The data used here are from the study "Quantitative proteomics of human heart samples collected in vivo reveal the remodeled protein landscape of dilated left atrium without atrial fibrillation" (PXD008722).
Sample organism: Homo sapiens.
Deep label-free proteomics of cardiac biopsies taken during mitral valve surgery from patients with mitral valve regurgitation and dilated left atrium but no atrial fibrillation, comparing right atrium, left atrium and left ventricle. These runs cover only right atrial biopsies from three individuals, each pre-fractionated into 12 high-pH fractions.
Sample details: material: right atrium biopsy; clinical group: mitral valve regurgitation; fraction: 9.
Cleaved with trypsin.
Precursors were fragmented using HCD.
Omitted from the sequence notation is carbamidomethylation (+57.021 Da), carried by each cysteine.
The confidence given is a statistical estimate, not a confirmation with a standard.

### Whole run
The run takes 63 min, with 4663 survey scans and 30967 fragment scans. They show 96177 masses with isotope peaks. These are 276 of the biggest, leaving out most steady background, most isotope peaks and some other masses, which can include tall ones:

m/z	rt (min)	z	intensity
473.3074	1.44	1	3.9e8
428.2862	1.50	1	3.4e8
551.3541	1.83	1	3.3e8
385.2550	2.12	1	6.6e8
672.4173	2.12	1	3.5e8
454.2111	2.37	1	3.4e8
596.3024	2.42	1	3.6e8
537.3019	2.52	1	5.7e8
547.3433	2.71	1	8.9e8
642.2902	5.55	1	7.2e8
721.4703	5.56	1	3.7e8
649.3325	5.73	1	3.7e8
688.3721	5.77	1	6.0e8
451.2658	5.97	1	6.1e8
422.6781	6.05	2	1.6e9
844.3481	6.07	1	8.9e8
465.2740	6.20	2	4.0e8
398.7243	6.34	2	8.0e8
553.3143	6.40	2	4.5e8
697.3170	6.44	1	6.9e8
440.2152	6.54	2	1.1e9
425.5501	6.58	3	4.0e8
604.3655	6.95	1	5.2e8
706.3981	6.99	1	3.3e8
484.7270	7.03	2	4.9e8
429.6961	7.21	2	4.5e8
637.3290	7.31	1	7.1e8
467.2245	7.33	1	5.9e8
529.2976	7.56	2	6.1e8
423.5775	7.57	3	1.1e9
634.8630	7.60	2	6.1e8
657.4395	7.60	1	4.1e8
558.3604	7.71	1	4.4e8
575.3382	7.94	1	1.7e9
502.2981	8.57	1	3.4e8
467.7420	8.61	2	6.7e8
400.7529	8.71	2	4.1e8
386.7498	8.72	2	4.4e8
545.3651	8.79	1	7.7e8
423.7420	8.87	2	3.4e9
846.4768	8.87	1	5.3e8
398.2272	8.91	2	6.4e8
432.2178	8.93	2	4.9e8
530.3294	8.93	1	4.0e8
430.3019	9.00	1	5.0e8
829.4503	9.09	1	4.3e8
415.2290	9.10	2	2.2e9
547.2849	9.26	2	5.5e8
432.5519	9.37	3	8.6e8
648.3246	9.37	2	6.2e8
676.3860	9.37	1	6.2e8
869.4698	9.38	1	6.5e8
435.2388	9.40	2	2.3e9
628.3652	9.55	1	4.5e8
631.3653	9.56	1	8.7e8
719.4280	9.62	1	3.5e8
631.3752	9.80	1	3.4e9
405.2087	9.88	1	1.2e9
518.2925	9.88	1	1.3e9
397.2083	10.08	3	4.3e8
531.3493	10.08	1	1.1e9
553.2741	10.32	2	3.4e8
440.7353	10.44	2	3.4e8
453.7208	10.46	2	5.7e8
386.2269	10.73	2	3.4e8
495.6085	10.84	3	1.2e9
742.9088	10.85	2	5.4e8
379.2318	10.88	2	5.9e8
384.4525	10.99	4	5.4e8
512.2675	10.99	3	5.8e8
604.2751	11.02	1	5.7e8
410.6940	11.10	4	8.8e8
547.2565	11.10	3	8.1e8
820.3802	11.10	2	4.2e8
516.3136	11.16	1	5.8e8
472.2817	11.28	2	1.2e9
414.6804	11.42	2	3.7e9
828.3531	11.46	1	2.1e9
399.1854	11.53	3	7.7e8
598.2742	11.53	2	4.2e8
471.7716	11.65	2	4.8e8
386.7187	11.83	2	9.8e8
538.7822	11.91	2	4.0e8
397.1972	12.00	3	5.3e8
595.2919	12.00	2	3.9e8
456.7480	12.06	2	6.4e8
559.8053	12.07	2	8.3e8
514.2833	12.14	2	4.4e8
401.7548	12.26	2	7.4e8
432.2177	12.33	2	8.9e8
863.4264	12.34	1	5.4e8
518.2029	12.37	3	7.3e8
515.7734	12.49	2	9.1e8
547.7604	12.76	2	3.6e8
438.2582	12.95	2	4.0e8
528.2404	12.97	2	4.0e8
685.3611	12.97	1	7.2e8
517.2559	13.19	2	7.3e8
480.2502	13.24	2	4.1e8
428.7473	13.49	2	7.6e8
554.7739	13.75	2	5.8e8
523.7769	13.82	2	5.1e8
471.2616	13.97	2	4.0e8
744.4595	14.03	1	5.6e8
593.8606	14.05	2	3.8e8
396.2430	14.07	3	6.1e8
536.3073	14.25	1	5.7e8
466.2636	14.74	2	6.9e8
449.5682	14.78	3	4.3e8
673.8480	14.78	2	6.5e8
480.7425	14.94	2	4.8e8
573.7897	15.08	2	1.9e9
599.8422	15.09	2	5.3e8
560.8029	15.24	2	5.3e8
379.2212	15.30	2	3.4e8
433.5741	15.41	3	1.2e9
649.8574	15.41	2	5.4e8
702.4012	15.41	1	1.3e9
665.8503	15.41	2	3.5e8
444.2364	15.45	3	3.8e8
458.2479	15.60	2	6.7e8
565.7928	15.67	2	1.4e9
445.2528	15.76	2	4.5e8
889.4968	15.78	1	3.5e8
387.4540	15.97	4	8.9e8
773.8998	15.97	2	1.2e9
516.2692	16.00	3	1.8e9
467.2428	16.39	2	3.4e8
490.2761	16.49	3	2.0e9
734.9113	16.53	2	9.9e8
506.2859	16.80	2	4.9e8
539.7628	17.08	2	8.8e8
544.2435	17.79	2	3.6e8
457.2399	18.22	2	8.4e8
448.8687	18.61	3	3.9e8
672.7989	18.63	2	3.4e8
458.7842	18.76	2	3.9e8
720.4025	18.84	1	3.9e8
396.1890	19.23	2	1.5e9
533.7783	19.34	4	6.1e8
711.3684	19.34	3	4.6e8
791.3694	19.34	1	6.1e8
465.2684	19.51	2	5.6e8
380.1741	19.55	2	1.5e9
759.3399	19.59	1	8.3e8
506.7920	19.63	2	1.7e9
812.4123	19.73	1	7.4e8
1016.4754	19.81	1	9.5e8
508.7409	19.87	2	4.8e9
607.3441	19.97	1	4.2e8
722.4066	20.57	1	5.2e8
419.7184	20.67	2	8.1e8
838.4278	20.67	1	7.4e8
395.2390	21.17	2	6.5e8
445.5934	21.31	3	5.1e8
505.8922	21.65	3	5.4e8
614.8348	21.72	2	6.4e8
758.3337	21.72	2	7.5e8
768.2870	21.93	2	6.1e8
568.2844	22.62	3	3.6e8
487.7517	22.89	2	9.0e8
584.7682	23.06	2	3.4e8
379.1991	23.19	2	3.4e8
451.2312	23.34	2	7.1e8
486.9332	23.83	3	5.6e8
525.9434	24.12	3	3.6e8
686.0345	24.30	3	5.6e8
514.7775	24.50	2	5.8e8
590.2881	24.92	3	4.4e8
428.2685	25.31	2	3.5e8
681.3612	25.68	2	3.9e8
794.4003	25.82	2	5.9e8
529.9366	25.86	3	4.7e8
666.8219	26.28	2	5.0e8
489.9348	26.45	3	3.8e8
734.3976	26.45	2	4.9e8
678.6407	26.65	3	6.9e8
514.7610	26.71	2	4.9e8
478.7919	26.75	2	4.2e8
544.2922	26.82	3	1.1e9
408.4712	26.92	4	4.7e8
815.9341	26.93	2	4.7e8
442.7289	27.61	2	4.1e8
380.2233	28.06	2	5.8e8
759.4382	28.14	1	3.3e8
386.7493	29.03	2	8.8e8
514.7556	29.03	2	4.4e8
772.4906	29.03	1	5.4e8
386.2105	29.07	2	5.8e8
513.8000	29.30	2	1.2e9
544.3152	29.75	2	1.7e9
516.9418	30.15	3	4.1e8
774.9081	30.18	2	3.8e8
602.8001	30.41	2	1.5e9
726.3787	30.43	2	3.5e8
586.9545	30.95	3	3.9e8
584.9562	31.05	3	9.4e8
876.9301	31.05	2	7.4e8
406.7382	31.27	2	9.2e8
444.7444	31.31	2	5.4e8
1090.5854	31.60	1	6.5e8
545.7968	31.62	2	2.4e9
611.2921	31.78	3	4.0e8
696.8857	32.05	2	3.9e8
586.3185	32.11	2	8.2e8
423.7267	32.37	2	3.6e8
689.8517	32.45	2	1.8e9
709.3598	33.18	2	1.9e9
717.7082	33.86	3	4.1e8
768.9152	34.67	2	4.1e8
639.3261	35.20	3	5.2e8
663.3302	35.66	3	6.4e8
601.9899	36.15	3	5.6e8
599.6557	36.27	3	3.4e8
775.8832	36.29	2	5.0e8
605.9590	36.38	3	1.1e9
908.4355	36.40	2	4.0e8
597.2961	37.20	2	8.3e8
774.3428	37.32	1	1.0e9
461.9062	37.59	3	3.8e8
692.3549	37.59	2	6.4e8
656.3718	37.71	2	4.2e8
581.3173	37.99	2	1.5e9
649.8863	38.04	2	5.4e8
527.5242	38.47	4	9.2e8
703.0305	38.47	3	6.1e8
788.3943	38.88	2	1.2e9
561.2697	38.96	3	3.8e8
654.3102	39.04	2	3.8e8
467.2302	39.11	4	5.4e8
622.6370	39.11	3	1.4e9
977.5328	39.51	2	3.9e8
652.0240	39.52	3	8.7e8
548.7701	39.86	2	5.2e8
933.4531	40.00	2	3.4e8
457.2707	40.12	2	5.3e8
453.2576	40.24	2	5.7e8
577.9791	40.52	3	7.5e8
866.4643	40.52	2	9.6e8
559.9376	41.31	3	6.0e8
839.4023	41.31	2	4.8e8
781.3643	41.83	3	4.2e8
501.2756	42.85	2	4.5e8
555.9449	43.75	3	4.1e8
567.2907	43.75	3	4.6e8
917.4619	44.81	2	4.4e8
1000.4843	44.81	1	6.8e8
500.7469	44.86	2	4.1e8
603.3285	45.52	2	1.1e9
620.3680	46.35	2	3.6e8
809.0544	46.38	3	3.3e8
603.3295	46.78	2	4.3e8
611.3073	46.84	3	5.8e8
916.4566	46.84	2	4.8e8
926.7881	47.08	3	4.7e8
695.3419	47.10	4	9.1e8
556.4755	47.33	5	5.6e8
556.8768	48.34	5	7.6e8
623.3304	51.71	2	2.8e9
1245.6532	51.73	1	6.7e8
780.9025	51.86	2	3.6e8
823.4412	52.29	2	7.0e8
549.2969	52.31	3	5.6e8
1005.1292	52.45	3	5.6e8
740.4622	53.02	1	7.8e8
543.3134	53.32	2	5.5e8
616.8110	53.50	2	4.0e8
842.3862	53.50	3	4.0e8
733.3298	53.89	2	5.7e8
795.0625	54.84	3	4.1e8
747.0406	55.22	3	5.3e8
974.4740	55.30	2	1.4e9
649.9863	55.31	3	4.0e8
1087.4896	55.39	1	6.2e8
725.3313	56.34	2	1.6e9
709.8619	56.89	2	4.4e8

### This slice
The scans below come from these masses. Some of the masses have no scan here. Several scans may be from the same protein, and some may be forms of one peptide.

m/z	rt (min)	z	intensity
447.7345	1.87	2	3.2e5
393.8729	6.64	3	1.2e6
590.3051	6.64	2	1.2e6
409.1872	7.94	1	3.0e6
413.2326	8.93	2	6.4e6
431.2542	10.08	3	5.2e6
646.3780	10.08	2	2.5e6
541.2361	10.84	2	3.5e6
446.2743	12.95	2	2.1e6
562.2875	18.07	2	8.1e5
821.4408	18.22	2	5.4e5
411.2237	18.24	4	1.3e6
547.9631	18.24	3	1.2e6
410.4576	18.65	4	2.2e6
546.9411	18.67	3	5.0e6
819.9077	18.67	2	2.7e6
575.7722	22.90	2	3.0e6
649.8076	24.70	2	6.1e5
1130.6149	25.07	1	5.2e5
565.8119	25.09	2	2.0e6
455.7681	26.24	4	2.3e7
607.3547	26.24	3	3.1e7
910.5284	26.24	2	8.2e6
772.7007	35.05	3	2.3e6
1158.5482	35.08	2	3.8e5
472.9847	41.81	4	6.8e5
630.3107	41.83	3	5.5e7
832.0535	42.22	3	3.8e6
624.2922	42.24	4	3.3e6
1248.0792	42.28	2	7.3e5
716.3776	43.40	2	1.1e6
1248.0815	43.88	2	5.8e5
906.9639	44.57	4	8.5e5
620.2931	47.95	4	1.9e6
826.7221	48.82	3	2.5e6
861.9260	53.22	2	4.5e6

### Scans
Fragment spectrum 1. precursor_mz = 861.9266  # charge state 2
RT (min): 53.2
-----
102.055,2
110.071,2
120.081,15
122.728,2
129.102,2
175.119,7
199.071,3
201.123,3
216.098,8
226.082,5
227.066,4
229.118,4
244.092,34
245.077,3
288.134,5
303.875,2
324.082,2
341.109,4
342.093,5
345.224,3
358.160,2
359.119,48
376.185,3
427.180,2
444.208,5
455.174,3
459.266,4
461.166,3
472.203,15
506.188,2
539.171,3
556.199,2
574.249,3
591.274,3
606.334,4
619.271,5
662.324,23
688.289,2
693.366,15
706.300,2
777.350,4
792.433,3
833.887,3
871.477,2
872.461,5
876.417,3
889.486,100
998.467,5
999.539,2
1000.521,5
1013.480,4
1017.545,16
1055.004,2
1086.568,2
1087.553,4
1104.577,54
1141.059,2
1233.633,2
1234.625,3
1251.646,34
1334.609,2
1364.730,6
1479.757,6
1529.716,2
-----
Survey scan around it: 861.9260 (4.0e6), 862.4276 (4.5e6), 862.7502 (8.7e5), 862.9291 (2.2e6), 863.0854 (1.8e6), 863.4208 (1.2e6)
Interpretation: NEDLFSQPVSFNGLR
Match probability: 99%
Source protein: Bone morphogenetic protein 10 (BMP10, O95393)
Peak assignments: 175.119: y1; 345.224: y3; 459.266: y4; 606.334: y5; 693.366: y6; 792.433: y7; 889.486: y8; 1017.545: y9; 1104.577: y10; 1251.646: y11; 1364.730: y12; 1479.757: y13; 244.092: b2; 359.119: b3; 472.203: b4; 619.271: b5; 706.300: b6; 871.477: y8-18; 872.461: y8-17; 999.539: y9-18; 1000.521: y9-17; 1086.568: y10-18; 1087.553: y10-17; 1233.633: y11-18; 1234.625: y11-17; 226.082: b2-18; 227.066: b2-17; 341.109: b3-18; 342.093: b3-17; 455.174: b4-17; 688.289: b6-18; 216.098: a2; 444.208: a4; 591.274: a5; 201.123: int. DL-28; 229.118: int. DL; 245.077: int. ED; 358.160: int. EDL; 376.185: int. DLF; 102.055: imm(E); 120.081: imm(F)

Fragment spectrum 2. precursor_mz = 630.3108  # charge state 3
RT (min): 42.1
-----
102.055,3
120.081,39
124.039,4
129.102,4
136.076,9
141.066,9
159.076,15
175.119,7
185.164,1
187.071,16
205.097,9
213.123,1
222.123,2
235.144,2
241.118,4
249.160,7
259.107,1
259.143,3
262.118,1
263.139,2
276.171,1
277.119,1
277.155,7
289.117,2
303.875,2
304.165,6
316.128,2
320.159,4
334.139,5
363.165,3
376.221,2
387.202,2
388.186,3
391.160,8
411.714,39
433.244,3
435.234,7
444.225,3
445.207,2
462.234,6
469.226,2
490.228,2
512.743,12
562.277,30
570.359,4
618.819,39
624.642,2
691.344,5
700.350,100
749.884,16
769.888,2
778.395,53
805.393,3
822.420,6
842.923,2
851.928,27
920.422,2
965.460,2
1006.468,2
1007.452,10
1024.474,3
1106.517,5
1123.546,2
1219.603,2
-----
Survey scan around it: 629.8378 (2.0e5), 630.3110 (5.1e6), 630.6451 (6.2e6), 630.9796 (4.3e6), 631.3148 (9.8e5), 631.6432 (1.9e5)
Interpretation: GEFGVYLVSDGSSRPYR
Match probability: 99%
Source protein: NADH dehydrogenase [ubiquinone] iron-sulfur protein 2, mitochondrial (NDUFS2, O75306)
Peak assignments: 175.119: y1; 435.234: y3; 822.420: y7; 411.714: y7^2; 469.226: y8^2; 1024.474: y9; 512.743: y9^2; 1123.546: y10; 562.277: y10^2; 618.819: y11^2; 700.350: y12^2; 749.884: y13^2; 778.395: y14^2; 851.928: y15^2; 187.071: b2; 334.139: b3; 391.160: b4; 490.228: b5; 805.393: y7-17; 920.422: y8-17; 1006.468: y9-18; 1007.452: y9-17; 1219.603: y11-17; 691.344: y12-18^2; 769.888: y14-17^2; 842.923: y15-18^2; 316.128: b3-18; 1106.517: b11-18; 159.076: a2; 363.165: a4; 462.234: a5; 205.097: int. FG; 235.144: int. VY-28; 249.160: int. YL-28; 259.107: int. EF-18; 263.139: int. VY; 277.119: int. EF; 277.155: int. YL; 304.165: int. FGV; 320.159: int. GVY; 376.221: int. VYL; 433.244: int. GVYL; 102.055: imm(E); 120.081: imm(F); 136.076: imm(Y)

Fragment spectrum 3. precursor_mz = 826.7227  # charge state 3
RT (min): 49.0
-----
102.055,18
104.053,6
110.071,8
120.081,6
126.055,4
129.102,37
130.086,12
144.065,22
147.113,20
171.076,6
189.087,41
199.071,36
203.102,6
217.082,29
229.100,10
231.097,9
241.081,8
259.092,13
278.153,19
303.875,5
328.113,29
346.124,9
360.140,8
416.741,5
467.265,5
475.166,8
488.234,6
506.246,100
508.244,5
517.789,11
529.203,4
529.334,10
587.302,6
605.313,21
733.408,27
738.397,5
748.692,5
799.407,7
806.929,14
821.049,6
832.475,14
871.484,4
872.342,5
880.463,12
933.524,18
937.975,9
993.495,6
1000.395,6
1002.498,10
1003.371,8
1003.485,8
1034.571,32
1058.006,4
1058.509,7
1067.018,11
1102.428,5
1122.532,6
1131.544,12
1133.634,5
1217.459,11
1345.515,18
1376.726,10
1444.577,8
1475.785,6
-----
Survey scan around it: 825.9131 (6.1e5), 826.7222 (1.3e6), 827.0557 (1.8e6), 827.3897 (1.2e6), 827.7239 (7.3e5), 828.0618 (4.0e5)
Interpretation: DTEEEDFHVDQVTTVKVPMMK
Match probability: 99%
Source protein: Alpha-1-antitrypsin (SERPINA1, P01009)
Peak assignments: 147.113: y1; 278.153: y2; 506.246: y4; 605.313: y5; 733.408: y6; 832.475: y7; 416.741: y7^2; 933.524: y8; 467.265: y8^2; 1034.571: y9; 517.789: y9^2; 1133.634: y10; 1376.726: y12; 1475.785: y13; 738.397: y13^2; 806.929: y14^2; 880.463: y15^2; 937.975: y16^2; 1002.498: y17^2; 1067.018: y18^2; 1131.544: y19^2; 217.082: b2; 346.124: b3; 475.166: b4; 1003.371: b8; 1102.428: b9; 1217.459: b10; 1345.515: b11; 1444.577: b12; 129.102: y1-18; 130.086: y1-17; 488.234: y4-18; 993.495: y17-18^2; 1058.006: y18-18^2; 1058.509: y18-17^2; 1122.532: y19-18^2; 199.071: b2-18; 328.113: b3-18; 189.087: a2; 821.049: prec-17^3; 203.102: int. TT; 229.100: int. PM; 231.097: int. TE; 241.081: int. EE-18; 259.092: int. EE; 360.140: int. TEE; 529.203: int. EDFH; 102.055: imm(E); 104.053: imm(M); 110.071: imm(H); 120.081: imm(F)

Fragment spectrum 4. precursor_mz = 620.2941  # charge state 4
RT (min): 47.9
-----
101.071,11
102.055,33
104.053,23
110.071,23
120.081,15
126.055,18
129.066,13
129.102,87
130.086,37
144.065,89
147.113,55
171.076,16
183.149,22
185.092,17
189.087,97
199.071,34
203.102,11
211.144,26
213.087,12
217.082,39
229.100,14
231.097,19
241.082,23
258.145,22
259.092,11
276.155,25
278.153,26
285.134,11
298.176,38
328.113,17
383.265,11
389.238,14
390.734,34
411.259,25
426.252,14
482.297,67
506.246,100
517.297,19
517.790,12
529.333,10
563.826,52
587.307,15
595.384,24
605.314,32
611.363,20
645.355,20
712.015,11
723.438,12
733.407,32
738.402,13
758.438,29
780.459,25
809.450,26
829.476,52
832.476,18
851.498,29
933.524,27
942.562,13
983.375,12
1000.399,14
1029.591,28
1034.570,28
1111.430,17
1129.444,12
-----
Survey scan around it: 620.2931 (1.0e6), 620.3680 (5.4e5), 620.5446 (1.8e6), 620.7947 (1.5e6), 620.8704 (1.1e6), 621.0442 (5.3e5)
Same neutral mass as scan 3, in a different charge state. Recurring here: that scan's y4, y5, y6, y7, y8, y9, y9^2 and y13^2.
Interpretation: DTEEEDFHVDQVTTVKVPMMK
Match probability: 99%
Source protein: Alpha-1-antitrypsin (SERPINA1, P01009)
Peak assignments: 147.113: y1; 278.153: y2; 506.246: y4; 605.314: y5; 733.407: y6; 832.476: y7; 933.524: y8; 1034.570: y9; 517.790: y9^2; 738.402: y13^2; 587.307: y15^3; 217.082: b2; 129.102: y1-18; 130.086: y1-17; 199.071: b2-18; 328.113: b3-18; 189.087: a2; 101.071: imm(Q); 102.055: imm(E); 104.053: imm(M); 110.071: imm(H); 120.081: imm(F)

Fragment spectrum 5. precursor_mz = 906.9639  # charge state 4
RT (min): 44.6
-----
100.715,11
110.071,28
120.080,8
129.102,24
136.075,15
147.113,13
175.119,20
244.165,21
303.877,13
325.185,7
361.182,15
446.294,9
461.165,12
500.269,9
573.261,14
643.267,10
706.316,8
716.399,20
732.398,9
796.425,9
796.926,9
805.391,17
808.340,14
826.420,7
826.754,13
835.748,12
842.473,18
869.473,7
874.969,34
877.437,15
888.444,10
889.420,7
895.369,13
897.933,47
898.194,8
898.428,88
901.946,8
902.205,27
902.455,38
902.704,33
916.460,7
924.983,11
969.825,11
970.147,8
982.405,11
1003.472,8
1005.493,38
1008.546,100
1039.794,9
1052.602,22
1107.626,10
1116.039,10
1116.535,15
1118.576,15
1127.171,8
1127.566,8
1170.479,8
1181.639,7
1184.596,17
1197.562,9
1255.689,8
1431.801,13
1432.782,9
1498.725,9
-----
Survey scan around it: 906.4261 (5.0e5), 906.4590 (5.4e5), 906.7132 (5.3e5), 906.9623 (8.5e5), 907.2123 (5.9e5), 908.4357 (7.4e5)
Interpretation: IRQLTQELSVSHAQQEYLENHIQTQSSALDR via the M+2 peak
Match probability: 90%
Source protein: Myocardial zonula adherens protein (MYZAP, P0CAP1)
Peak assignments: 175.119: y1; 877.437: y8; 1005.493: y9; 1118.576: y10; 1498.725: y13; 1116.039: y19^2; 869.473: b7; 1255.689: b11; 732.398: b13^2; 796.425: b14^2; 924.983: b16^2; 1127.566: b19^2; 1184.596: b20^2; 835.748: b21^3; 916.460: b16-17^2; 901.946: prec-18^4; 902.205: prec-17^4; 110.071: imm(H); 136.075: imm(Y); 796.926: b14^2 13C; 902.455: prec-17^4 13C; 902.704: prec-17^4 13C2; 1116.535: y19^2 13C

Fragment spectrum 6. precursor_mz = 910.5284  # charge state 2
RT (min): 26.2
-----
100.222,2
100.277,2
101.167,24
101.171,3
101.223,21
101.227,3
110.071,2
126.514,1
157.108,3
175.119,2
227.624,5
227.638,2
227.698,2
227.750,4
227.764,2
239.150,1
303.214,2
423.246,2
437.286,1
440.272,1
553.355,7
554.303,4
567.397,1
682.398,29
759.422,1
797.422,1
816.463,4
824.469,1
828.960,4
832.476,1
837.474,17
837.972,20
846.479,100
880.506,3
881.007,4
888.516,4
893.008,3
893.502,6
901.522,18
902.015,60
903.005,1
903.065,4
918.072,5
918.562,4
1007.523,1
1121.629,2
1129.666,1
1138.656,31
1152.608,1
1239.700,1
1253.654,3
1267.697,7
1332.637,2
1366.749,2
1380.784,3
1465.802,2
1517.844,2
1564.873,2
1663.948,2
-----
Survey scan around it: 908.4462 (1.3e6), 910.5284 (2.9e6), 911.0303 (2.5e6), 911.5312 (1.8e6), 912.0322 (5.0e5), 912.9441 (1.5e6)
Interpretation: RVVVITQNIDELHRK
Match probability: 99%
Source protein: NAD-dependent protein deacylase sirtuin-5, mitochondrial (SIRT5, Q9NXA8)
Peak assignments: 303.214: y2; 440.272: y3; 553.355: y4; 682.398: y5; 797.422: y6; 1152.608: y9; 1253.654: y10; 1366.749: y11; 1465.802: y12; 1564.873: y13; 1663.948: y14; 832.476: y14^2; 567.397: b5; 1138.656: b10; 1267.697: b11; 1380.784: b12; 1517.844: b13; 759.422: b13^2; 837.474: b14^2; 423.246: y3-17; 1007.523: y8-17; 239.150: b2-17; 437.286: b4-17; 1121.629: b10-17; 828.960: b14-17^2; 1239.700: a11; 901.522: prec-18^2; 902.015: prec-17^2; 110.071: imm(H); 837.972: b14^2 13C

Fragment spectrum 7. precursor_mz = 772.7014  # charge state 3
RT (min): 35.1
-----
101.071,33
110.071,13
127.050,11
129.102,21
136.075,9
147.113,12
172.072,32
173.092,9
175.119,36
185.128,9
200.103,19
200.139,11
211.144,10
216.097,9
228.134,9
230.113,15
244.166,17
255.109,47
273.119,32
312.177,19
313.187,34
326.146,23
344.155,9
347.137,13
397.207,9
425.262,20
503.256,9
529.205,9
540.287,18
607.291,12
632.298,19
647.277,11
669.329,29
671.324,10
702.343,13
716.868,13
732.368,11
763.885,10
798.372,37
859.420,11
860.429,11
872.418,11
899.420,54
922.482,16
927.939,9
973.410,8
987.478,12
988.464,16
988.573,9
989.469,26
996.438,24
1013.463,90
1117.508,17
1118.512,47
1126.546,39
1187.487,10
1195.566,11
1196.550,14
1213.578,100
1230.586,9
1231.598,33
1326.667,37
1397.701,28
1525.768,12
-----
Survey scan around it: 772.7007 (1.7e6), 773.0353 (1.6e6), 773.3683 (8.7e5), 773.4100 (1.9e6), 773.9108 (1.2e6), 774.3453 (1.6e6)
Interpretation: GNTATQM(+15.99)AQALSLNTEEDIHR
Match probability: 99%
Source protein: Serpin B9 (SERPINB9, P50453)
Peak assignments: 175.119: y1; 312.177: y2; 425.262: y3; 540.287: y4; 669.329: y5; 798.372: y6; 899.420: y7; 1013.463: y8; 1126.546: y9; 1213.578: y10; 607.291: y10^2; 1326.667: y11; 1397.701: y12; 1525.768: y13; 872.418: y15^2; 172.072: b2; 273.119: b3; 344.155: b4; 996.438: y8-17; 1195.566: y10-18; 1196.550: y10-17; 927.939: y16-17^2; 255.109: b3-18; 326.146: b4-18; 973.410: b10-17; 173.092: int. TA; 200.103: int. AQ; 200.139: int. LN-28; 216.097: int. NT; 228.134: int. LN; 230.113: int. TQ; 347.137: int. QM(+15.99)A; 101.071: imm(Q); 110.071: imm(H)
Likely co-fragmented peptide: IAQLEEQVEQEAR, charge 2, m/z 771.89; its peaks: 185.128: b2; 313.187: b3; 503.256: y4; 632.298: y5; 859.420: y7; 988.464: y8; 1117.508: y9; 1230.586: y10

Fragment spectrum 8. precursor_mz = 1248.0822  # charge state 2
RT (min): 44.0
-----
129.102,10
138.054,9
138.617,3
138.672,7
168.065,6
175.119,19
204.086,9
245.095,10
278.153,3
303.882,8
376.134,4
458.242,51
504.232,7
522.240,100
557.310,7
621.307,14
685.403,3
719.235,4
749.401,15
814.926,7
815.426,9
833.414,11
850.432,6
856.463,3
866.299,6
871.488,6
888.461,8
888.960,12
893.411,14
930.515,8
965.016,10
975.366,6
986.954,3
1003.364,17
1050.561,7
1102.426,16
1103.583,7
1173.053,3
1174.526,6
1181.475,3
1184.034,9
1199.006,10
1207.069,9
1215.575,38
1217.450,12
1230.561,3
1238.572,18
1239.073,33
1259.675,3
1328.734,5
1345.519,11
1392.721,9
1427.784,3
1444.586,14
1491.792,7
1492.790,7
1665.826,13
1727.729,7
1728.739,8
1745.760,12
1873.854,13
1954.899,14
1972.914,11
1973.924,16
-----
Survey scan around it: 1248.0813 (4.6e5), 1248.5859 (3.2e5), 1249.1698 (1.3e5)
Interpretation: DTEEEDFHVDQVTTVKVPM(+15.99)MK via the M+1 peak
Match probability: 85%
Alternatives: DTEEEDFHVDQVTTVKVPMM(+15.99)K via the M+1 peak (10%); DTEEEDFHVDQVTTVKVP(+15.99)MMK via the M+1 peak (5%)
These differ only in where the modification sits.
Source protein: Alpha-1-antitrypsin (SERPINA1, P01009)
Peak assignments, taking the likeliest candidate: 278.153: y2; 522.240: y4; 621.307: y5; 749.401: y6; 1050.561: y9; 1392.721: y12; 1491.792: y13; 814.926: y14^2; 888.461: y15^2; 719.235: b6; 866.299: b7; 1003.364: b8; 1102.426: b9; 1217.450: b10; 1345.519: b11; 1444.586: b12; 1745.760: b15; 1873.854: b16; 1972.914: b17; 986.954: b17^2; 1174.526: b20^2; 129.102: y1-18; 458.242: y4-64; 504.232: y4-18; 557.310: y5-64; 685.403: y6-64; 1259.675: y11-18; 1427.784: y13-64; 856.463: y15-64^2; 1727.729: b15-18; 1728.739: b15-17; 1954.899: b17-18; 975.366: a8; 1215.575: prec-64^2; 1238.572: prec-18^2; 1239.073: prec-17^2; 245.095: int. PM(+15.99); 376.134: int. PM(+15.99)M; 815.426: y14^2 13C; 888.960: y15^2 13C; 1492.790: y13 13C; 1973.924: b17 13C

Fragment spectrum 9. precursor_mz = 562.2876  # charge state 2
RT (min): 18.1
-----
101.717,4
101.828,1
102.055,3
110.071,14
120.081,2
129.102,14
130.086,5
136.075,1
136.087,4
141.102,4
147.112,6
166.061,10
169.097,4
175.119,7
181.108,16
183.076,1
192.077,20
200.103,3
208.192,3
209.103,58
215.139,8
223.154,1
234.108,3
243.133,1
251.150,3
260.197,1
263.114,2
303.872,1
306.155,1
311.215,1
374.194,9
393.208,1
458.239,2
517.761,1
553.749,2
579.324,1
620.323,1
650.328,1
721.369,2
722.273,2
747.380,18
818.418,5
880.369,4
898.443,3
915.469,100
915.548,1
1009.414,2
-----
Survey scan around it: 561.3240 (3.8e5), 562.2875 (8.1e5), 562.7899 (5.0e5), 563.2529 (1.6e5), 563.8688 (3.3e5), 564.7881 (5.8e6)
Interpretation: AHPAPSMGSLR
Match probability: 99%
Source protein: Signal-induced proliferation-associated 1-like protein 2 (SIPA1L2, Q9P2F8)
Peak assignments: 175.119: y1; 650.328: y6; 747.380: y7; 374.194: y7^2; 818.418: y8; 915.469: y9; 458.239: y9^2; 209.103: b2; 306.155: b3; 898.443: y9-17; 517.761: y10-18^2; 181.108: a2; 141.102: int. PA-28; 169.097: int. PA; 110.071: imm(H)

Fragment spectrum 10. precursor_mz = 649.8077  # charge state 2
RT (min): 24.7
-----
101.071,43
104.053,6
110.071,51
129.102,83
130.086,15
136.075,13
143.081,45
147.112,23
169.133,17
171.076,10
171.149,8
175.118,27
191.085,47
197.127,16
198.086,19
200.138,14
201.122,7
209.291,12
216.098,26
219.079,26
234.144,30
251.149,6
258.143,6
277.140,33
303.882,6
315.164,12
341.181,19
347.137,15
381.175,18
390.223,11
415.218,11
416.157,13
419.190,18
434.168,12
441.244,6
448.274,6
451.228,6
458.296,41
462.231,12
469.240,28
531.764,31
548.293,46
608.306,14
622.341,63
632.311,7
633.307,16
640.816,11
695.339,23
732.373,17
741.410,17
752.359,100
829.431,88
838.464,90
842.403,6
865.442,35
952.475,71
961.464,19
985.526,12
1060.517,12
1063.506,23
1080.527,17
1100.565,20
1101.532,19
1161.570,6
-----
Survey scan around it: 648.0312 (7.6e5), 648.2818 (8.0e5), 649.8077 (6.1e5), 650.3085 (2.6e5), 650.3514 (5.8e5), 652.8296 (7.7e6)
Interpretation: SMQSLGSCTISK
Match probability: 99%
Source protein: Dedicator of cytokinesis protein 1 (DOCK1, Q14185)
Peak assignments: 147.112: y1; 234.144: y2; 448.274: y4; 608.306: y5; 695.339: y6; 752.359: y7; 865.442: y8; 952.475: y9; 1080.527: y10; 219.079: b2; 347.137: b3; 434.168: b4; 129.102: y1-18; 130.086: y1-17; 1063.506: y10-17; 531.764: y10-18^2; 416.157: b4-18; 191.085: a2; 258.143: int. SLG; 101.071: imm(Q); 104.053: imm(M)

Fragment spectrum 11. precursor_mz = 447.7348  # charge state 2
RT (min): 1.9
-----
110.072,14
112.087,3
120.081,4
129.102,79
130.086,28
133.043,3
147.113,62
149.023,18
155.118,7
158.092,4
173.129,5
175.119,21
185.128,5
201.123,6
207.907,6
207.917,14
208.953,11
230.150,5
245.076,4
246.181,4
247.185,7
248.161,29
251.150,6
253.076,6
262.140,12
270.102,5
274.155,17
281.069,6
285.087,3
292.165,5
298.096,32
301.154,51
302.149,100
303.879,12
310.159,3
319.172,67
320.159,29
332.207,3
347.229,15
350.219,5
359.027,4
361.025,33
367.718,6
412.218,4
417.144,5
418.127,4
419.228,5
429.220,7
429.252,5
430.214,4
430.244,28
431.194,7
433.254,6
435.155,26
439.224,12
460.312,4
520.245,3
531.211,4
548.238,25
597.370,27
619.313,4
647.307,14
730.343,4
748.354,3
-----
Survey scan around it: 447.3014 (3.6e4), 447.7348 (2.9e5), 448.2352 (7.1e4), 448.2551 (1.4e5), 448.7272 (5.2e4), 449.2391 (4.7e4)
Interpretation: CHHLVTK
Match probability: 99%
Source protein: Tyrosine 3-monooxygenase (TH, P07101)
Peak assignments: 147.113: y1; 248.161: y2; 347.229: y3; 460.312: y4; 597.370: y5; 367.718: y6^2; 298.096: b2; 435.155: b3; 548.238: b4; 647.307: b5; 748.354: b6; 129.102: y1-18; 130.086: y1-17; 230.150: y2-18; 417.144: b3-18; 730.343: b6-18; 133.043: a1; 270.102: a2; 520.245: a4; 619.313: a5; 439.224: prec-17^2; 350.219: int. HLV; 110.072: imm(H)

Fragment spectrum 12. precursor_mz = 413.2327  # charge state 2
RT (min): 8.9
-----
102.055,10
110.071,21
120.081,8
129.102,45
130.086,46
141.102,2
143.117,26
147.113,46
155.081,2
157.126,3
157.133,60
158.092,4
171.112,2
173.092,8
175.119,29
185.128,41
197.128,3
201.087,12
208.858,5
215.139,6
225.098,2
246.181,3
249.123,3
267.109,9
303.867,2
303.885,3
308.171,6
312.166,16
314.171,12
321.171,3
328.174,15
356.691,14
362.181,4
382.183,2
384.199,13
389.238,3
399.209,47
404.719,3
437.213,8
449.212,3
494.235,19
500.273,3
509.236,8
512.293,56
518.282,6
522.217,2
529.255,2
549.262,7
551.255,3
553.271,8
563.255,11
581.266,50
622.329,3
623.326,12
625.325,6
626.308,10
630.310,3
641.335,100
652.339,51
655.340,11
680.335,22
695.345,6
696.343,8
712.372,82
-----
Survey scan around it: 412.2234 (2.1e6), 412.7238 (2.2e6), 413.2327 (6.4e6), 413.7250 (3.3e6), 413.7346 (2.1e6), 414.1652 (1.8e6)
Interpretation: LAEISHR
Match probability: 75%
Source protein: Dedicator of cytokinesis protein 7 (DOCK7, Q96N67) (or a close relative), if the peptide is right
Peak assignments: 175.119: y1; 399.209: y3; 512.293: y4; 641.335: y5; 321.171: y5^2; 712.372: y6; 356.691: y6^2; 185.128: b2; 314.171: b3; 158.092: y1-17; 382.183: y3-17; 623.326: y5-18; 312.166: y5-18^2; 695.345: y6-17; 157.133: a2; 404.719: prec-17^2; 173.092: int. AE-28; 201.087: int. AE; 225.098: int. SH; 102.055: imm(E); 110.071: imm(H)

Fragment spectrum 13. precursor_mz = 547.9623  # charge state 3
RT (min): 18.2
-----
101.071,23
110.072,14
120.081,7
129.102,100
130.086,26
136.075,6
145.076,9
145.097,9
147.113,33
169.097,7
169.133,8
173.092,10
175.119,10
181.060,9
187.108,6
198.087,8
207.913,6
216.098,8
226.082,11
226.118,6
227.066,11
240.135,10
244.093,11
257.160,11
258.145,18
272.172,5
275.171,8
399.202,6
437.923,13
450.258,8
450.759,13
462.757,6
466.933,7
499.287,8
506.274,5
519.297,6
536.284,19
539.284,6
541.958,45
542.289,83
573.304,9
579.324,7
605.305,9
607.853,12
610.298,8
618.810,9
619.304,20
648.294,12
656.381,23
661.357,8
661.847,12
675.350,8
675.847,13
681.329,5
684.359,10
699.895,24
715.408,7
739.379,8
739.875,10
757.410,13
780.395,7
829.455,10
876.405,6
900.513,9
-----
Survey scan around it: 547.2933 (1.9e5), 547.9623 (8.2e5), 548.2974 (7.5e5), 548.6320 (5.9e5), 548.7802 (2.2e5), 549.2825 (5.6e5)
Interpretation: QDSPTKRPALCIQK
Match probability: 99%
Source protein: Small G protein signaling modulator 1 (SGSM1, Q2NKQ1)
Peak assignments: 147.113: y1; 275.171: y2; 829.455: y7; 607.853: y10^2; 656.381: y11^2; 437.923: y11^3; 699.895: y12^2; 466.933: y12^3; 757.410: y13^2; 244.093: b2; 684.359: b12^2; 129.102: y1-18; 130.086: y1-17; 257.160: y2-18; 258.145: y2-17; 226.082: b2-18; 227.066: b2-17; 539.284: b10-17^2; 618.810: b11-18^2; 619.304: b11-17^2; 675.350: b12-18^2; 675.847: b12-17^2; 739.379: b13-18^2; 739.875: b13-17^2; 101.071: a1; 216.098: a2; 541.958: prec-18^3; 542.289: prec-17^3; 169.097: int. PA

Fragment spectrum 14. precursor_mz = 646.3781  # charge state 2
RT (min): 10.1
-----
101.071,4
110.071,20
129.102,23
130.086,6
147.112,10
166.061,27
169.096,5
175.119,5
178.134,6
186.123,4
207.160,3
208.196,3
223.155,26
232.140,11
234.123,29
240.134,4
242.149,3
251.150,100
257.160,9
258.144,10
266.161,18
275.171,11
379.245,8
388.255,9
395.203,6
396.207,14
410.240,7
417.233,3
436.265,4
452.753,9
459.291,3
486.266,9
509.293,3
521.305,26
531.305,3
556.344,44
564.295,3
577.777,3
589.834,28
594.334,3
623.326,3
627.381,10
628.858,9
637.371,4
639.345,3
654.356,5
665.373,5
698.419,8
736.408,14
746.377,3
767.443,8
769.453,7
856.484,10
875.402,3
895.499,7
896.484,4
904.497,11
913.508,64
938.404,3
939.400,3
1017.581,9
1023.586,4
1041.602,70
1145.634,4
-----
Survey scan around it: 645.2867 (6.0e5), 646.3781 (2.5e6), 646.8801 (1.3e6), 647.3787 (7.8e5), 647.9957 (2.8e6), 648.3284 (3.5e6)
Interpretation: LHKGSAAAPALQK
Match probability: 99%
Source protein: Tryptophan--tRNA ligase, mitochondrial (WARS2, Q9UGM6)
Peak assignments: 147.112: y1; 275.171: y2; 388.255: y3; 459.291: y4; 556.344: y5; 627.381: y6; 698.419: y7; 769.453: y8; 856.484: y9; 913.508: y10; 1041.602: y11; 521.305: y11^2; 589.834: y12^2; 251.150: b2; 379.245: b3; 436.265: b4; 594.334: b6; 665.373: b7; 736.408: b8; 417.233: b9^2; 904.497: b10; 452.753: b10^2; 1017.581: b11; 509.293: b11^2; 1145.634: b12; 129.102: y1-18; 130.086: y1-17; 257.160: y2-18; 258.144: y2-17; 895.499: y10-18; 896.484: y10-17; 1023.586: y11-18; 223.155: a2; 637.371: prec-18^2; 169.096: int. AP; 186.123: int. KG; 240.134: int. AAP; 242.149: int. LQ; 266.161: int. HK; 410.240: int. PALQ; 101.071: imm(Q); 110.071: imm(H)

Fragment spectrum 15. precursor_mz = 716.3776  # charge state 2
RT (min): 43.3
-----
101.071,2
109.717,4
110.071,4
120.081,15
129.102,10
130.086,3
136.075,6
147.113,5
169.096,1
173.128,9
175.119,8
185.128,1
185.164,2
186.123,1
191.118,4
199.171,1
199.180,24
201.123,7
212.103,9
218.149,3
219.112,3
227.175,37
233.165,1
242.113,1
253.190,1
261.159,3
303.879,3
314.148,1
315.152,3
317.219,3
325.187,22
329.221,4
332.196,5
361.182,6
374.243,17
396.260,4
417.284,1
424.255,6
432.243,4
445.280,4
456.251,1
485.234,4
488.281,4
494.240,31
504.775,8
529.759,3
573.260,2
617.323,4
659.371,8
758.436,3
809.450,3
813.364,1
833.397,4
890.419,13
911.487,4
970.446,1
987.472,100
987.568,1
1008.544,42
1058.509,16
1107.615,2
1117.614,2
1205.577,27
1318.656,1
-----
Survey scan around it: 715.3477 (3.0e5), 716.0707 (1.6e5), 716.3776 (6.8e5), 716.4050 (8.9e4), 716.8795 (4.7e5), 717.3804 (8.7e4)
Interpretation: ILFAPGSEEAIER
Match probability: 99%
Source protein: Kinesin-like protein KIF1A (KIF1A, Q12756)
Peak assignments: 175.119: y1; 488.281: y4; 617.323: y5; 833.397: y7; 890.419: y8; 987.472: y9; 494.240: y9^2; 1058.509: y10; 529.759: y10^2; 1205.577: y11; 1318.656: y12; 227.175: b2; 374.243: b3; 445.280: b4; 970.446: y9-17; 485.234: y9-18^2; 199.180: a2; 417.284: a4; 169.096: int. AP; 185.128: int. AI; 191.118: int. FA-28; 219.112: int. FA; 233.165: int. LF-28; 242.113: int. PGS; 261.159: int. LF; 332.196: int. LFA; 120.081: imm(F)

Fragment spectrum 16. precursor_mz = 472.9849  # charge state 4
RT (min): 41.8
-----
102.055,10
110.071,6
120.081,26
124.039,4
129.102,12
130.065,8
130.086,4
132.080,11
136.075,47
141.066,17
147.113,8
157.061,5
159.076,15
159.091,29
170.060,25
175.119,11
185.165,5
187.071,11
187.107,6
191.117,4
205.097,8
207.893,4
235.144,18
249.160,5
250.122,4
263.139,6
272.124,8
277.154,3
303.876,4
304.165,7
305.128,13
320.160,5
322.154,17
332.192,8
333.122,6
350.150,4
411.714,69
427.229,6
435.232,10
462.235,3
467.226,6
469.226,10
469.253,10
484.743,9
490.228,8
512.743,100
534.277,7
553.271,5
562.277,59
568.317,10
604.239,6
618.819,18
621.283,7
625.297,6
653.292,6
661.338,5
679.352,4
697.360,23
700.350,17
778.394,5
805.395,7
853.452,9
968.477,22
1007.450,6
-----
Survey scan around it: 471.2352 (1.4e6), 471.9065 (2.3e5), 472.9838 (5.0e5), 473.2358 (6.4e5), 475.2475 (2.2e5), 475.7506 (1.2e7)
The same neutral mass as scan 2, in a different charge state and at about the same time. The peaks in common include that scan's y3, y7^2, y8^2, y9^2, y10^2, y11^2, y12^2 and y14^2.
Interpretation: GEFGVYLVSDGSSRPYR
Match probability: 99%
Source protein: NADH dehydrogenase [ubiquinone] iron-sulfur protein 2, mitochondrial (NDUFS2, O75306)
Peak assignments: 175.119: y1; 435.232: y3; 411.714: y7^2; 469.226: y8^2; 512.743: y9^2; 562.277: y10^2; 618.819: y11^2; 700.350: y12^2; 778.394: y14^2; 187.071: b2; 490.228: b5; 653.292: b6; 661.338: y5-17; 805.395: y7-17; 1007.450: y9-17; 553.271: y10-18^2; 159.076: a2; 462.235: a5; 625.297: a6; 187.107: int. VS; 205.097: int. FG; 235.144: int. VY-28; 249.160: int. YL-28; 263.139: int. VY; 277.154: int. YL; 304.165: int. FGV; 320.160: int. GVY; 467.226: int. FGVY; 102.055: imm(E); 120.081: imm(F); 136.075: imm(Y)

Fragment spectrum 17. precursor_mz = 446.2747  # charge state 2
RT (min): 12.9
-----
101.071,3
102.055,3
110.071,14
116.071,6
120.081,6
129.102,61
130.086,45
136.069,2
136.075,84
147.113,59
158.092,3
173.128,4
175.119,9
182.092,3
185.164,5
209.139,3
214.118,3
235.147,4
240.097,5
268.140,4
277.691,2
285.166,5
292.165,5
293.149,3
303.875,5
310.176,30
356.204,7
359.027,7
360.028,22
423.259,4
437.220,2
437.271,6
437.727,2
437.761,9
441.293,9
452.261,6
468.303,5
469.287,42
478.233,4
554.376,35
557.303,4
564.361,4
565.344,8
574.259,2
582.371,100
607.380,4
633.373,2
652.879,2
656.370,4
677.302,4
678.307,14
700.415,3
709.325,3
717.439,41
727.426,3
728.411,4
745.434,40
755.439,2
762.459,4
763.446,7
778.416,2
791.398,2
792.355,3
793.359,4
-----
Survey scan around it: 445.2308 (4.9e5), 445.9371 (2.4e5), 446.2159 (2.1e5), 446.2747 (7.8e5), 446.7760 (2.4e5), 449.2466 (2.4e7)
Interpretation: QRAILYK
Match probability: 99%
Source protein: Large ribosomal subunit protein eL8 (RPL7A, P62424)
Peak assignments: 147.113: y1; 310.176: y2; 423.259: y3; 607.380: y5; 285.166: b2; 356.204: b3; 469.287: b4; 235.147: b4^2; 582.371: b5; 745.434: b6; 129.102: y1-18; 130.086: y1-17; 292.165: y2-18; 293.149: y2-17; 268.140: b2-17; 452.261: b4-17; 564.361: b5-18; 565.344: b5-17; 727.426: b6-18; 728.411: b6-17; 101.071: a1; 441.293: a4; 554.376: a5; 717.439: a6; 437.271: prec-18^2; 437.761: prec-17^2; 136.075: imm(Y)

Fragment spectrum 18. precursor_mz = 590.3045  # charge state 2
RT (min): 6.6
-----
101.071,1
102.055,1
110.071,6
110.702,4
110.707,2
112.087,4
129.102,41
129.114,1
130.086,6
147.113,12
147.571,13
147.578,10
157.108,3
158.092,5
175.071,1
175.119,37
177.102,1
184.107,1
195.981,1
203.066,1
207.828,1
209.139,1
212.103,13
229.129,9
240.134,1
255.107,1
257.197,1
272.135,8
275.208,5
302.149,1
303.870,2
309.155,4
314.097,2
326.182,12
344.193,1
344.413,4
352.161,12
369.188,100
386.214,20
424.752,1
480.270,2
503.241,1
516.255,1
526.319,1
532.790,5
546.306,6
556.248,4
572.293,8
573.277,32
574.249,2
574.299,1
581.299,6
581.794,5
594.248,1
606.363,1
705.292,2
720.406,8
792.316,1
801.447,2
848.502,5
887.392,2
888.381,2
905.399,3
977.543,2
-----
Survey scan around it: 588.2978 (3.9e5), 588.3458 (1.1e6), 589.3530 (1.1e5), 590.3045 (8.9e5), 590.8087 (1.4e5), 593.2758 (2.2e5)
Interpretation: DSEKNMSIKK
Match probability: 99%
Source protein: 26S proteasome regulatory subunit 8 (PSMC5, P62195)
Peak assignments: 147.113: y1; 275.208: y2; 606.363: y5; 720.406: y6; 848.502: y7; 424.752: y7^2; 977.543: y8; 532.790: y9^2; 203.066: b2; 574.249: b5; 705.292: b6; 792.316: b7; 905.399: b8; 129.102: y1-18; 130.086: y1-17; 257.197: y2-18; 480.270: y8-18^2; 314.097: b3-18; 887.392: b8-18; 888.381: b8-17; 175.071: a2; 581.299: prec-18^2; 581.794: prec-17^2; 102.055: imm(E)

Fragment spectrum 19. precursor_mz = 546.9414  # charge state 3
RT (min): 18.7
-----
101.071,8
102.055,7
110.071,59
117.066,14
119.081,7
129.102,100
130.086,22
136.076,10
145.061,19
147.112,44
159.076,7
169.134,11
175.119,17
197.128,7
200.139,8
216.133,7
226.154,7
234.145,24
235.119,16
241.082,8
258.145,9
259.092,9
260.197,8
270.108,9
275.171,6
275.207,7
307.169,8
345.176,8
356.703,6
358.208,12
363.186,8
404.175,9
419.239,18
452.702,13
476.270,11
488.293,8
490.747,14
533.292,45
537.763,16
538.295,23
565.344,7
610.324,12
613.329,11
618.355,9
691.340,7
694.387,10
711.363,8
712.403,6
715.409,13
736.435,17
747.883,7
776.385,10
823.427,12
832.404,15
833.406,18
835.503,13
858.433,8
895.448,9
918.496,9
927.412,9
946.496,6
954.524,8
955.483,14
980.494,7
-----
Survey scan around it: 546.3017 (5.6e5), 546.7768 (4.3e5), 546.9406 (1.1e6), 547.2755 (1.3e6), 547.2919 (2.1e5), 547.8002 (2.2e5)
Interpretation: SGSSTHQLEVHIESK
Match probability: 99%
Source protein: Bone morphogenetic protein 10 (BMP10, O95393)
Peak assignments: 147.112: y1; 234.145: y2; 363.186: y3; 476.270: y4; 613.329: y5; 307.169: y5^2; 712.403: y6; 356.703: y6^2; 954.524: y8; 610.324: y10^2; 747.883: y13^2; 776.385: y14^2; 145.061: b2; 927.412: b9; 129.102: y1-18; 130.086: y1-17; 216.133: y2-18; 345.176: y3-18; 694.387: y6-18; 823.427: y7-18; 117.066: a2; 101.071: imm(Q); 102.055: imm(E); 110.071: imm(H)

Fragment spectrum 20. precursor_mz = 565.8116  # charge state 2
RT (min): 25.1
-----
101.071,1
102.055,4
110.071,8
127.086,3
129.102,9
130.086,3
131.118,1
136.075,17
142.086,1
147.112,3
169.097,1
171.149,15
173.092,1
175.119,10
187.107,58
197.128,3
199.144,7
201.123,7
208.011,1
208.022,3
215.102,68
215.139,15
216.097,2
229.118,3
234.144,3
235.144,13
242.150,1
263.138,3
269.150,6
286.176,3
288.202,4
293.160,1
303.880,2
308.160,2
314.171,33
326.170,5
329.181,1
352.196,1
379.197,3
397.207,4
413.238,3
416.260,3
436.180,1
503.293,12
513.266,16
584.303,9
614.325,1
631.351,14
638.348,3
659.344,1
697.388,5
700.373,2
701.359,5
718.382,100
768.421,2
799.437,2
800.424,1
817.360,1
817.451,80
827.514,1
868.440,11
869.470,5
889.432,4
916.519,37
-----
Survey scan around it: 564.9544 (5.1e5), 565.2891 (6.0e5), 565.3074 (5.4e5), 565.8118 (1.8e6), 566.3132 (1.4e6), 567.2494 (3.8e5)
Interpretation: DVVVSQSQLR
Match probability: 99%
Source protein: Cytosolic 5'-nucleotidase 1A (NT5C1A, Q9BXI3)
Peak assignments: 175.119: y1; 288.202: y2; 416.260: y3; 503.293: y4; 631.351: y5; 718.382: y6; 817.451: y7; 916.519: y8; 215.102: b2; 314.171: b3; 413.238: b4; 614.325: y5-17; 700.373: y6-18; 701.359: y6-17; 799.437: y7-18; 800.424: y7-17; 187.107: a2; 286.176: a3; 171.149: int. VV-28; 199.144: int. VV; 216.097: int. SQ; 242.150: int. QL; 329.181: int. SQL; 101.071: imm(Q)

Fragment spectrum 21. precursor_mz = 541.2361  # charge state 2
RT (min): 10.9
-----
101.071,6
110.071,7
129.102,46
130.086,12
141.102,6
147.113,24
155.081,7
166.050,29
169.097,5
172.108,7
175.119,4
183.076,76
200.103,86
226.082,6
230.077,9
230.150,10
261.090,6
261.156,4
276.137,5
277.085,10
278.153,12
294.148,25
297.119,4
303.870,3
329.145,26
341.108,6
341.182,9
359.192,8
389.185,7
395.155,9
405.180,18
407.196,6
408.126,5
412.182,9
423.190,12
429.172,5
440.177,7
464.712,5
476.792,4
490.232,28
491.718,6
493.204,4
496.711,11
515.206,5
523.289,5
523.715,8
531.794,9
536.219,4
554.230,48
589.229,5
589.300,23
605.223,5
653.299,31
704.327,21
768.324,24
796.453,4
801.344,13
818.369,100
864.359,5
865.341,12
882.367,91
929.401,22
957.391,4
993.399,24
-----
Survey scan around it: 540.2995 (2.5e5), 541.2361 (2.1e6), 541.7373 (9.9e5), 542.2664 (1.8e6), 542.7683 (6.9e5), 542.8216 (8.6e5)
Interpretation: AQNDVMEM(+15.99)K
Match probability: 95%
Source protein: B-cell receptor-associated protein 29 (BCAP29, Q9UHQ4)
Peak assignments: 147.113: y1; 294.148: y2; 423.190: y3; 554.230: y4; 653.299: y5; 768.324: y6; 882.367: y7; 200.103: b2; 429.172: b4; 129.102: y1-18; 130.086: y1-17; 230.150: y2-64; 276.137: y2-18; 359.192: y3-64; 405.180: y3-18; 490.232: y4-64; 536.219: y4-18; 589.300: y5-64; 704.327: y6-64; 818.369: y7-64; 864.359: y7-18; 865.341: y7-17; 993.399: y8-17; 496.711: y8-18^2; 183.076: b2-17; 297.119: b3-17; 172.108: a2; 230.077: int. ND; 261.090: int. ME; 277.085: int. EM(+15.99); 329.145: int. NDV; 408.126: int. MEM(+15.99); 101.071: imm(Q)

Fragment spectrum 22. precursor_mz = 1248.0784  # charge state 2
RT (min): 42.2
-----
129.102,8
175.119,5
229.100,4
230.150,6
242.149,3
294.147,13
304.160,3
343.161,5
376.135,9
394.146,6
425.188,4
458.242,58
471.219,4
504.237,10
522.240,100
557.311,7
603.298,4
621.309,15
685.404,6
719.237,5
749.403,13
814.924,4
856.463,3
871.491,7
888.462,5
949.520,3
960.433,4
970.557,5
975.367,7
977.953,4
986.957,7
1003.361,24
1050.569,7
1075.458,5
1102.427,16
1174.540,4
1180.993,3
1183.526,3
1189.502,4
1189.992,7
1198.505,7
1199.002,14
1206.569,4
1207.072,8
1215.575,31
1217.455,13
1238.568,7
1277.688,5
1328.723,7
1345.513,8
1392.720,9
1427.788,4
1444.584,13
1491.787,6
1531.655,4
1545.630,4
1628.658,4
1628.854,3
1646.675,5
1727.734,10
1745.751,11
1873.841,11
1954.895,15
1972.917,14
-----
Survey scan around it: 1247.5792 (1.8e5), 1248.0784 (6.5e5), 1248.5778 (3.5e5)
Interpretation: DTEEEDFHVDQVTTVKVPMM(+15.99)K via the M+1 peak
Match probability: 95%
Source protein: Alpha-1-antitrypsin (SERPINA1, P01009)
Peak assignments: 294.147: y2; 425.188: y3; 522.240: y4; 621.309: y5; 749.403: y6; 949.520: y8; 1050.569: y9; 1277.688: y11; 1392.720: y12; 1491.787: y13; 1628.854: y14; 814.924: y14^2; 888.462: y15^2; 719.237: b6; 1003.361: b8; 1102.427: b9; 1217.455: b10; 1345.513: b11; 1444.584: b12; 1545.630: b13; 1646.675: b14; 1745.751: b15; 1873.841: b16; 1972.917: b17; 986.957: b17^2; 129.102: y1-18; 230.150: y2-64; 458.242: y4-64; 557.311: y5-64; 685.404: y6-64; 1328.723: y12-64; 1427.788: y13-64; 856.463: y15-64^2; 1628.658: b14-18; 1727.734: b15-18; 1954.895: b17-18; 977.953: b17-18^2; 975.367: a8; 1215.575: prec-64^2; 1238.568: prec-18^2; 229.100: int. PM; 343.161: int. VDQ; 376.135: int. PMM(+15.99)

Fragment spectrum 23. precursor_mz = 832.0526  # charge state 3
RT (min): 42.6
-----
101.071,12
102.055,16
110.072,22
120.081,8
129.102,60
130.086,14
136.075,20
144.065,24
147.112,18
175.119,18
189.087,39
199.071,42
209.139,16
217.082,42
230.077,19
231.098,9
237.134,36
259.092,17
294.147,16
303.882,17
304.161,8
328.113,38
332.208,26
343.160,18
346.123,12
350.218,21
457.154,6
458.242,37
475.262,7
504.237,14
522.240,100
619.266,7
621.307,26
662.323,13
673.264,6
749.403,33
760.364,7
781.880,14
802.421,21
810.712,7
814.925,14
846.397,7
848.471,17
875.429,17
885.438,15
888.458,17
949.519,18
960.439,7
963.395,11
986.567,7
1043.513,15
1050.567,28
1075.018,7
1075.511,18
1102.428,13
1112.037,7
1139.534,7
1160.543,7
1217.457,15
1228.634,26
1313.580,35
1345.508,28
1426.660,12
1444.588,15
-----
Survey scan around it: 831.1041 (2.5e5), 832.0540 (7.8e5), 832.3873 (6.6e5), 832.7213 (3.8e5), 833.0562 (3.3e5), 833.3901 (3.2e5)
Against scan 4, this peptide measures about 15.99 Da heavier. Shared peaks include scan 4's b2 and y1. Moved by the same mass: that scan's y2 to 294.147, y4 to 522.240, y5 to 621.307, y6 to 749.403, y7 to 848.471.
Interpretation: DTEEEDFHVDQVTTVKVPMM(+15.99)K
Match probability: 90%
Alternatives: DTEEEDFHVDQVTTVKVPM(+15.99)MK (5%)
These differ only in where the modification sits.
Source protein: Alpha-1-antitrypsin (SERPINA1, P01009)
Peak assignments, taking the likeliest candidate: 147.112: y1; 294.147: y2; 522.240: y4; 621.307: y5; 749.403: y6; 848.471: y7; 949.519: y8; 475.262: y8^2; 1050.567: y9; 814.925: y14^2; 888.458: y15^2; 1075.018: y18^2; 1139.534: y19^2; 217.082: b2; 346.123: b3; 1102.428: b9; 1217.457: b10; 1345.508: b11; 673.264: b11^2; 1444.588: b12; 129.102: y1-18; 130.086: y1-17; 458.242: y4-64; 986.567: y9-64; 199.071: b2-18; 328.113: b3-18; 457.154: b4-18; 189.087: a2; 209.139: int. HV-28; 231.098: int. TE; 237.134: int. HV; 259.092: int. EE; 343.160: int. VDQ; 101.071: imm(Q); 102.055: imm(E); 110.072: imm(H); 120.081: imm(F)

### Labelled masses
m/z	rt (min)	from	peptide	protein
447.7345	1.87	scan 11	CHHLVTK	TH
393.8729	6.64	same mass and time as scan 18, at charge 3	DSEKNMSIKK	PSMC5
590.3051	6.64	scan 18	DSEKNMSIKK	PSMC5
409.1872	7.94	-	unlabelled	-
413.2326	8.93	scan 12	LAEISHR (uncertain)	DOCK7 (or a close relative), if the peptide is right
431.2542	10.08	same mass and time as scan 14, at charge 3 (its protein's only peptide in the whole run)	LHKGSAAAPALQK	WARS2 (rests on one peptide)
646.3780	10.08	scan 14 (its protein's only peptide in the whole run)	LHKGSAAAPALQK	WARS2 (rests on one peptide)
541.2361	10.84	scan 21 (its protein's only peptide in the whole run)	AQNDVMEM(+15.99)K	BCAP29 (rests on one peptide)
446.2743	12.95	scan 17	QRAILYK	RPL7A
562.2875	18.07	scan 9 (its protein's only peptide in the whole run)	AHPAPSMGSLR	SIPA1L2 (rests on one peptide)
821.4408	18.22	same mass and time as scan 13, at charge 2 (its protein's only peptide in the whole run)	QDSPTKRPALCIQK	SGSM1 (rests on one peptide)
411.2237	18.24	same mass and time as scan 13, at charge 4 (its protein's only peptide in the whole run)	QDSPTKRPALCIQK	SGSM1 (rests on one peptide)
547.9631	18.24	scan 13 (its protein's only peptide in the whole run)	QDSPTKRPALCIQK	SGSM1 (rests on one peptide)
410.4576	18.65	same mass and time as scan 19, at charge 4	SGSSTHQLEVHIESK	BMP10
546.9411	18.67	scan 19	SGSSTHQLEVHIESK	BMP10
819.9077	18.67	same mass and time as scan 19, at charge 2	SGSSTHQLEVHIESK	BMP10
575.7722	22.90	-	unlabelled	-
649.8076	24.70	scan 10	SMQSLGSCTISK	DOCK1
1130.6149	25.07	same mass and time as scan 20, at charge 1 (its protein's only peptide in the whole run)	DVVVSQSQLR	NT5C1A (rests on one peptide)
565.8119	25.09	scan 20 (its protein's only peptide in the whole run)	DVVVSQSQLR	NT5C1A (rests on one peptide)
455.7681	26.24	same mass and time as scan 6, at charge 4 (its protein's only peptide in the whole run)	RVVVITQNIDELHRK	SIRT5 (rests on one peptide)
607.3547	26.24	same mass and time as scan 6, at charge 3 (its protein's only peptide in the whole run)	RVVVITQNIDELHRK	SIRT5 (rests on one peptide)
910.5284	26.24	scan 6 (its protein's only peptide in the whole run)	RVVVITQNIDELHRK	SIRT5 (rests on one peptide)
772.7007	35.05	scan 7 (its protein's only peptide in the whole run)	GNTATQM(+15.99)AQALSLNTEEDIHR	SERPINB9 (rests on one peptide)
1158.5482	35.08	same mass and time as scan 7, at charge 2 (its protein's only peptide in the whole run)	GNTATQM(+15.99)AQALSLNTEEDIHR	SERPINB9 (rests on one peptide)
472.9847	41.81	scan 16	GEFGVYLVSDGSSRPYR	NDUFS2
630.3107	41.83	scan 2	GEFGVYLVSDGSSRPYR	NDUFS2
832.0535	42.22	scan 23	DTEEEDFHVDQVTTVKVPMM(+15.99)K (site uncertain)	SERPINA1
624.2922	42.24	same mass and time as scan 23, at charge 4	DTEEEDFHVDQVTTVKVPMM(+15.99)K (site uncertain)	SERPINA1
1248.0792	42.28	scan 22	DTEEEDFHVDQVTTVKVPMM(+15.99)K via the M+1 peak	SERPINA1
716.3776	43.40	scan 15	ILFAPGSEEAIER	KIF1A
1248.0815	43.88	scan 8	DTEEEDFHVDQVTTVKVPM(+15.99)MK via the M+1 peak (site uncertain)	SERPINA1
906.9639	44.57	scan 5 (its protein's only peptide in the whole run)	IRQLTQELSVSHAQQEYLENHIQTQSSALDR via the M+2 peak	MYZAP (rests on one peptide)
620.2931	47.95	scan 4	DTEEEDFHVDQVTTVKVPMMK	SERPINA1
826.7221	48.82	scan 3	DTEEEDFHVDQVTTVKVPMMK	SERPINA1
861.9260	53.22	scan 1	NEDLFSQPVSFNGLR	BMP10

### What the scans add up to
- Scans 1 and 19: 2 peptides of Bone morphogenetic protein 10 (BMP10, O95393). These scans cover residues 110-124 and 213-227 of its 424 residues.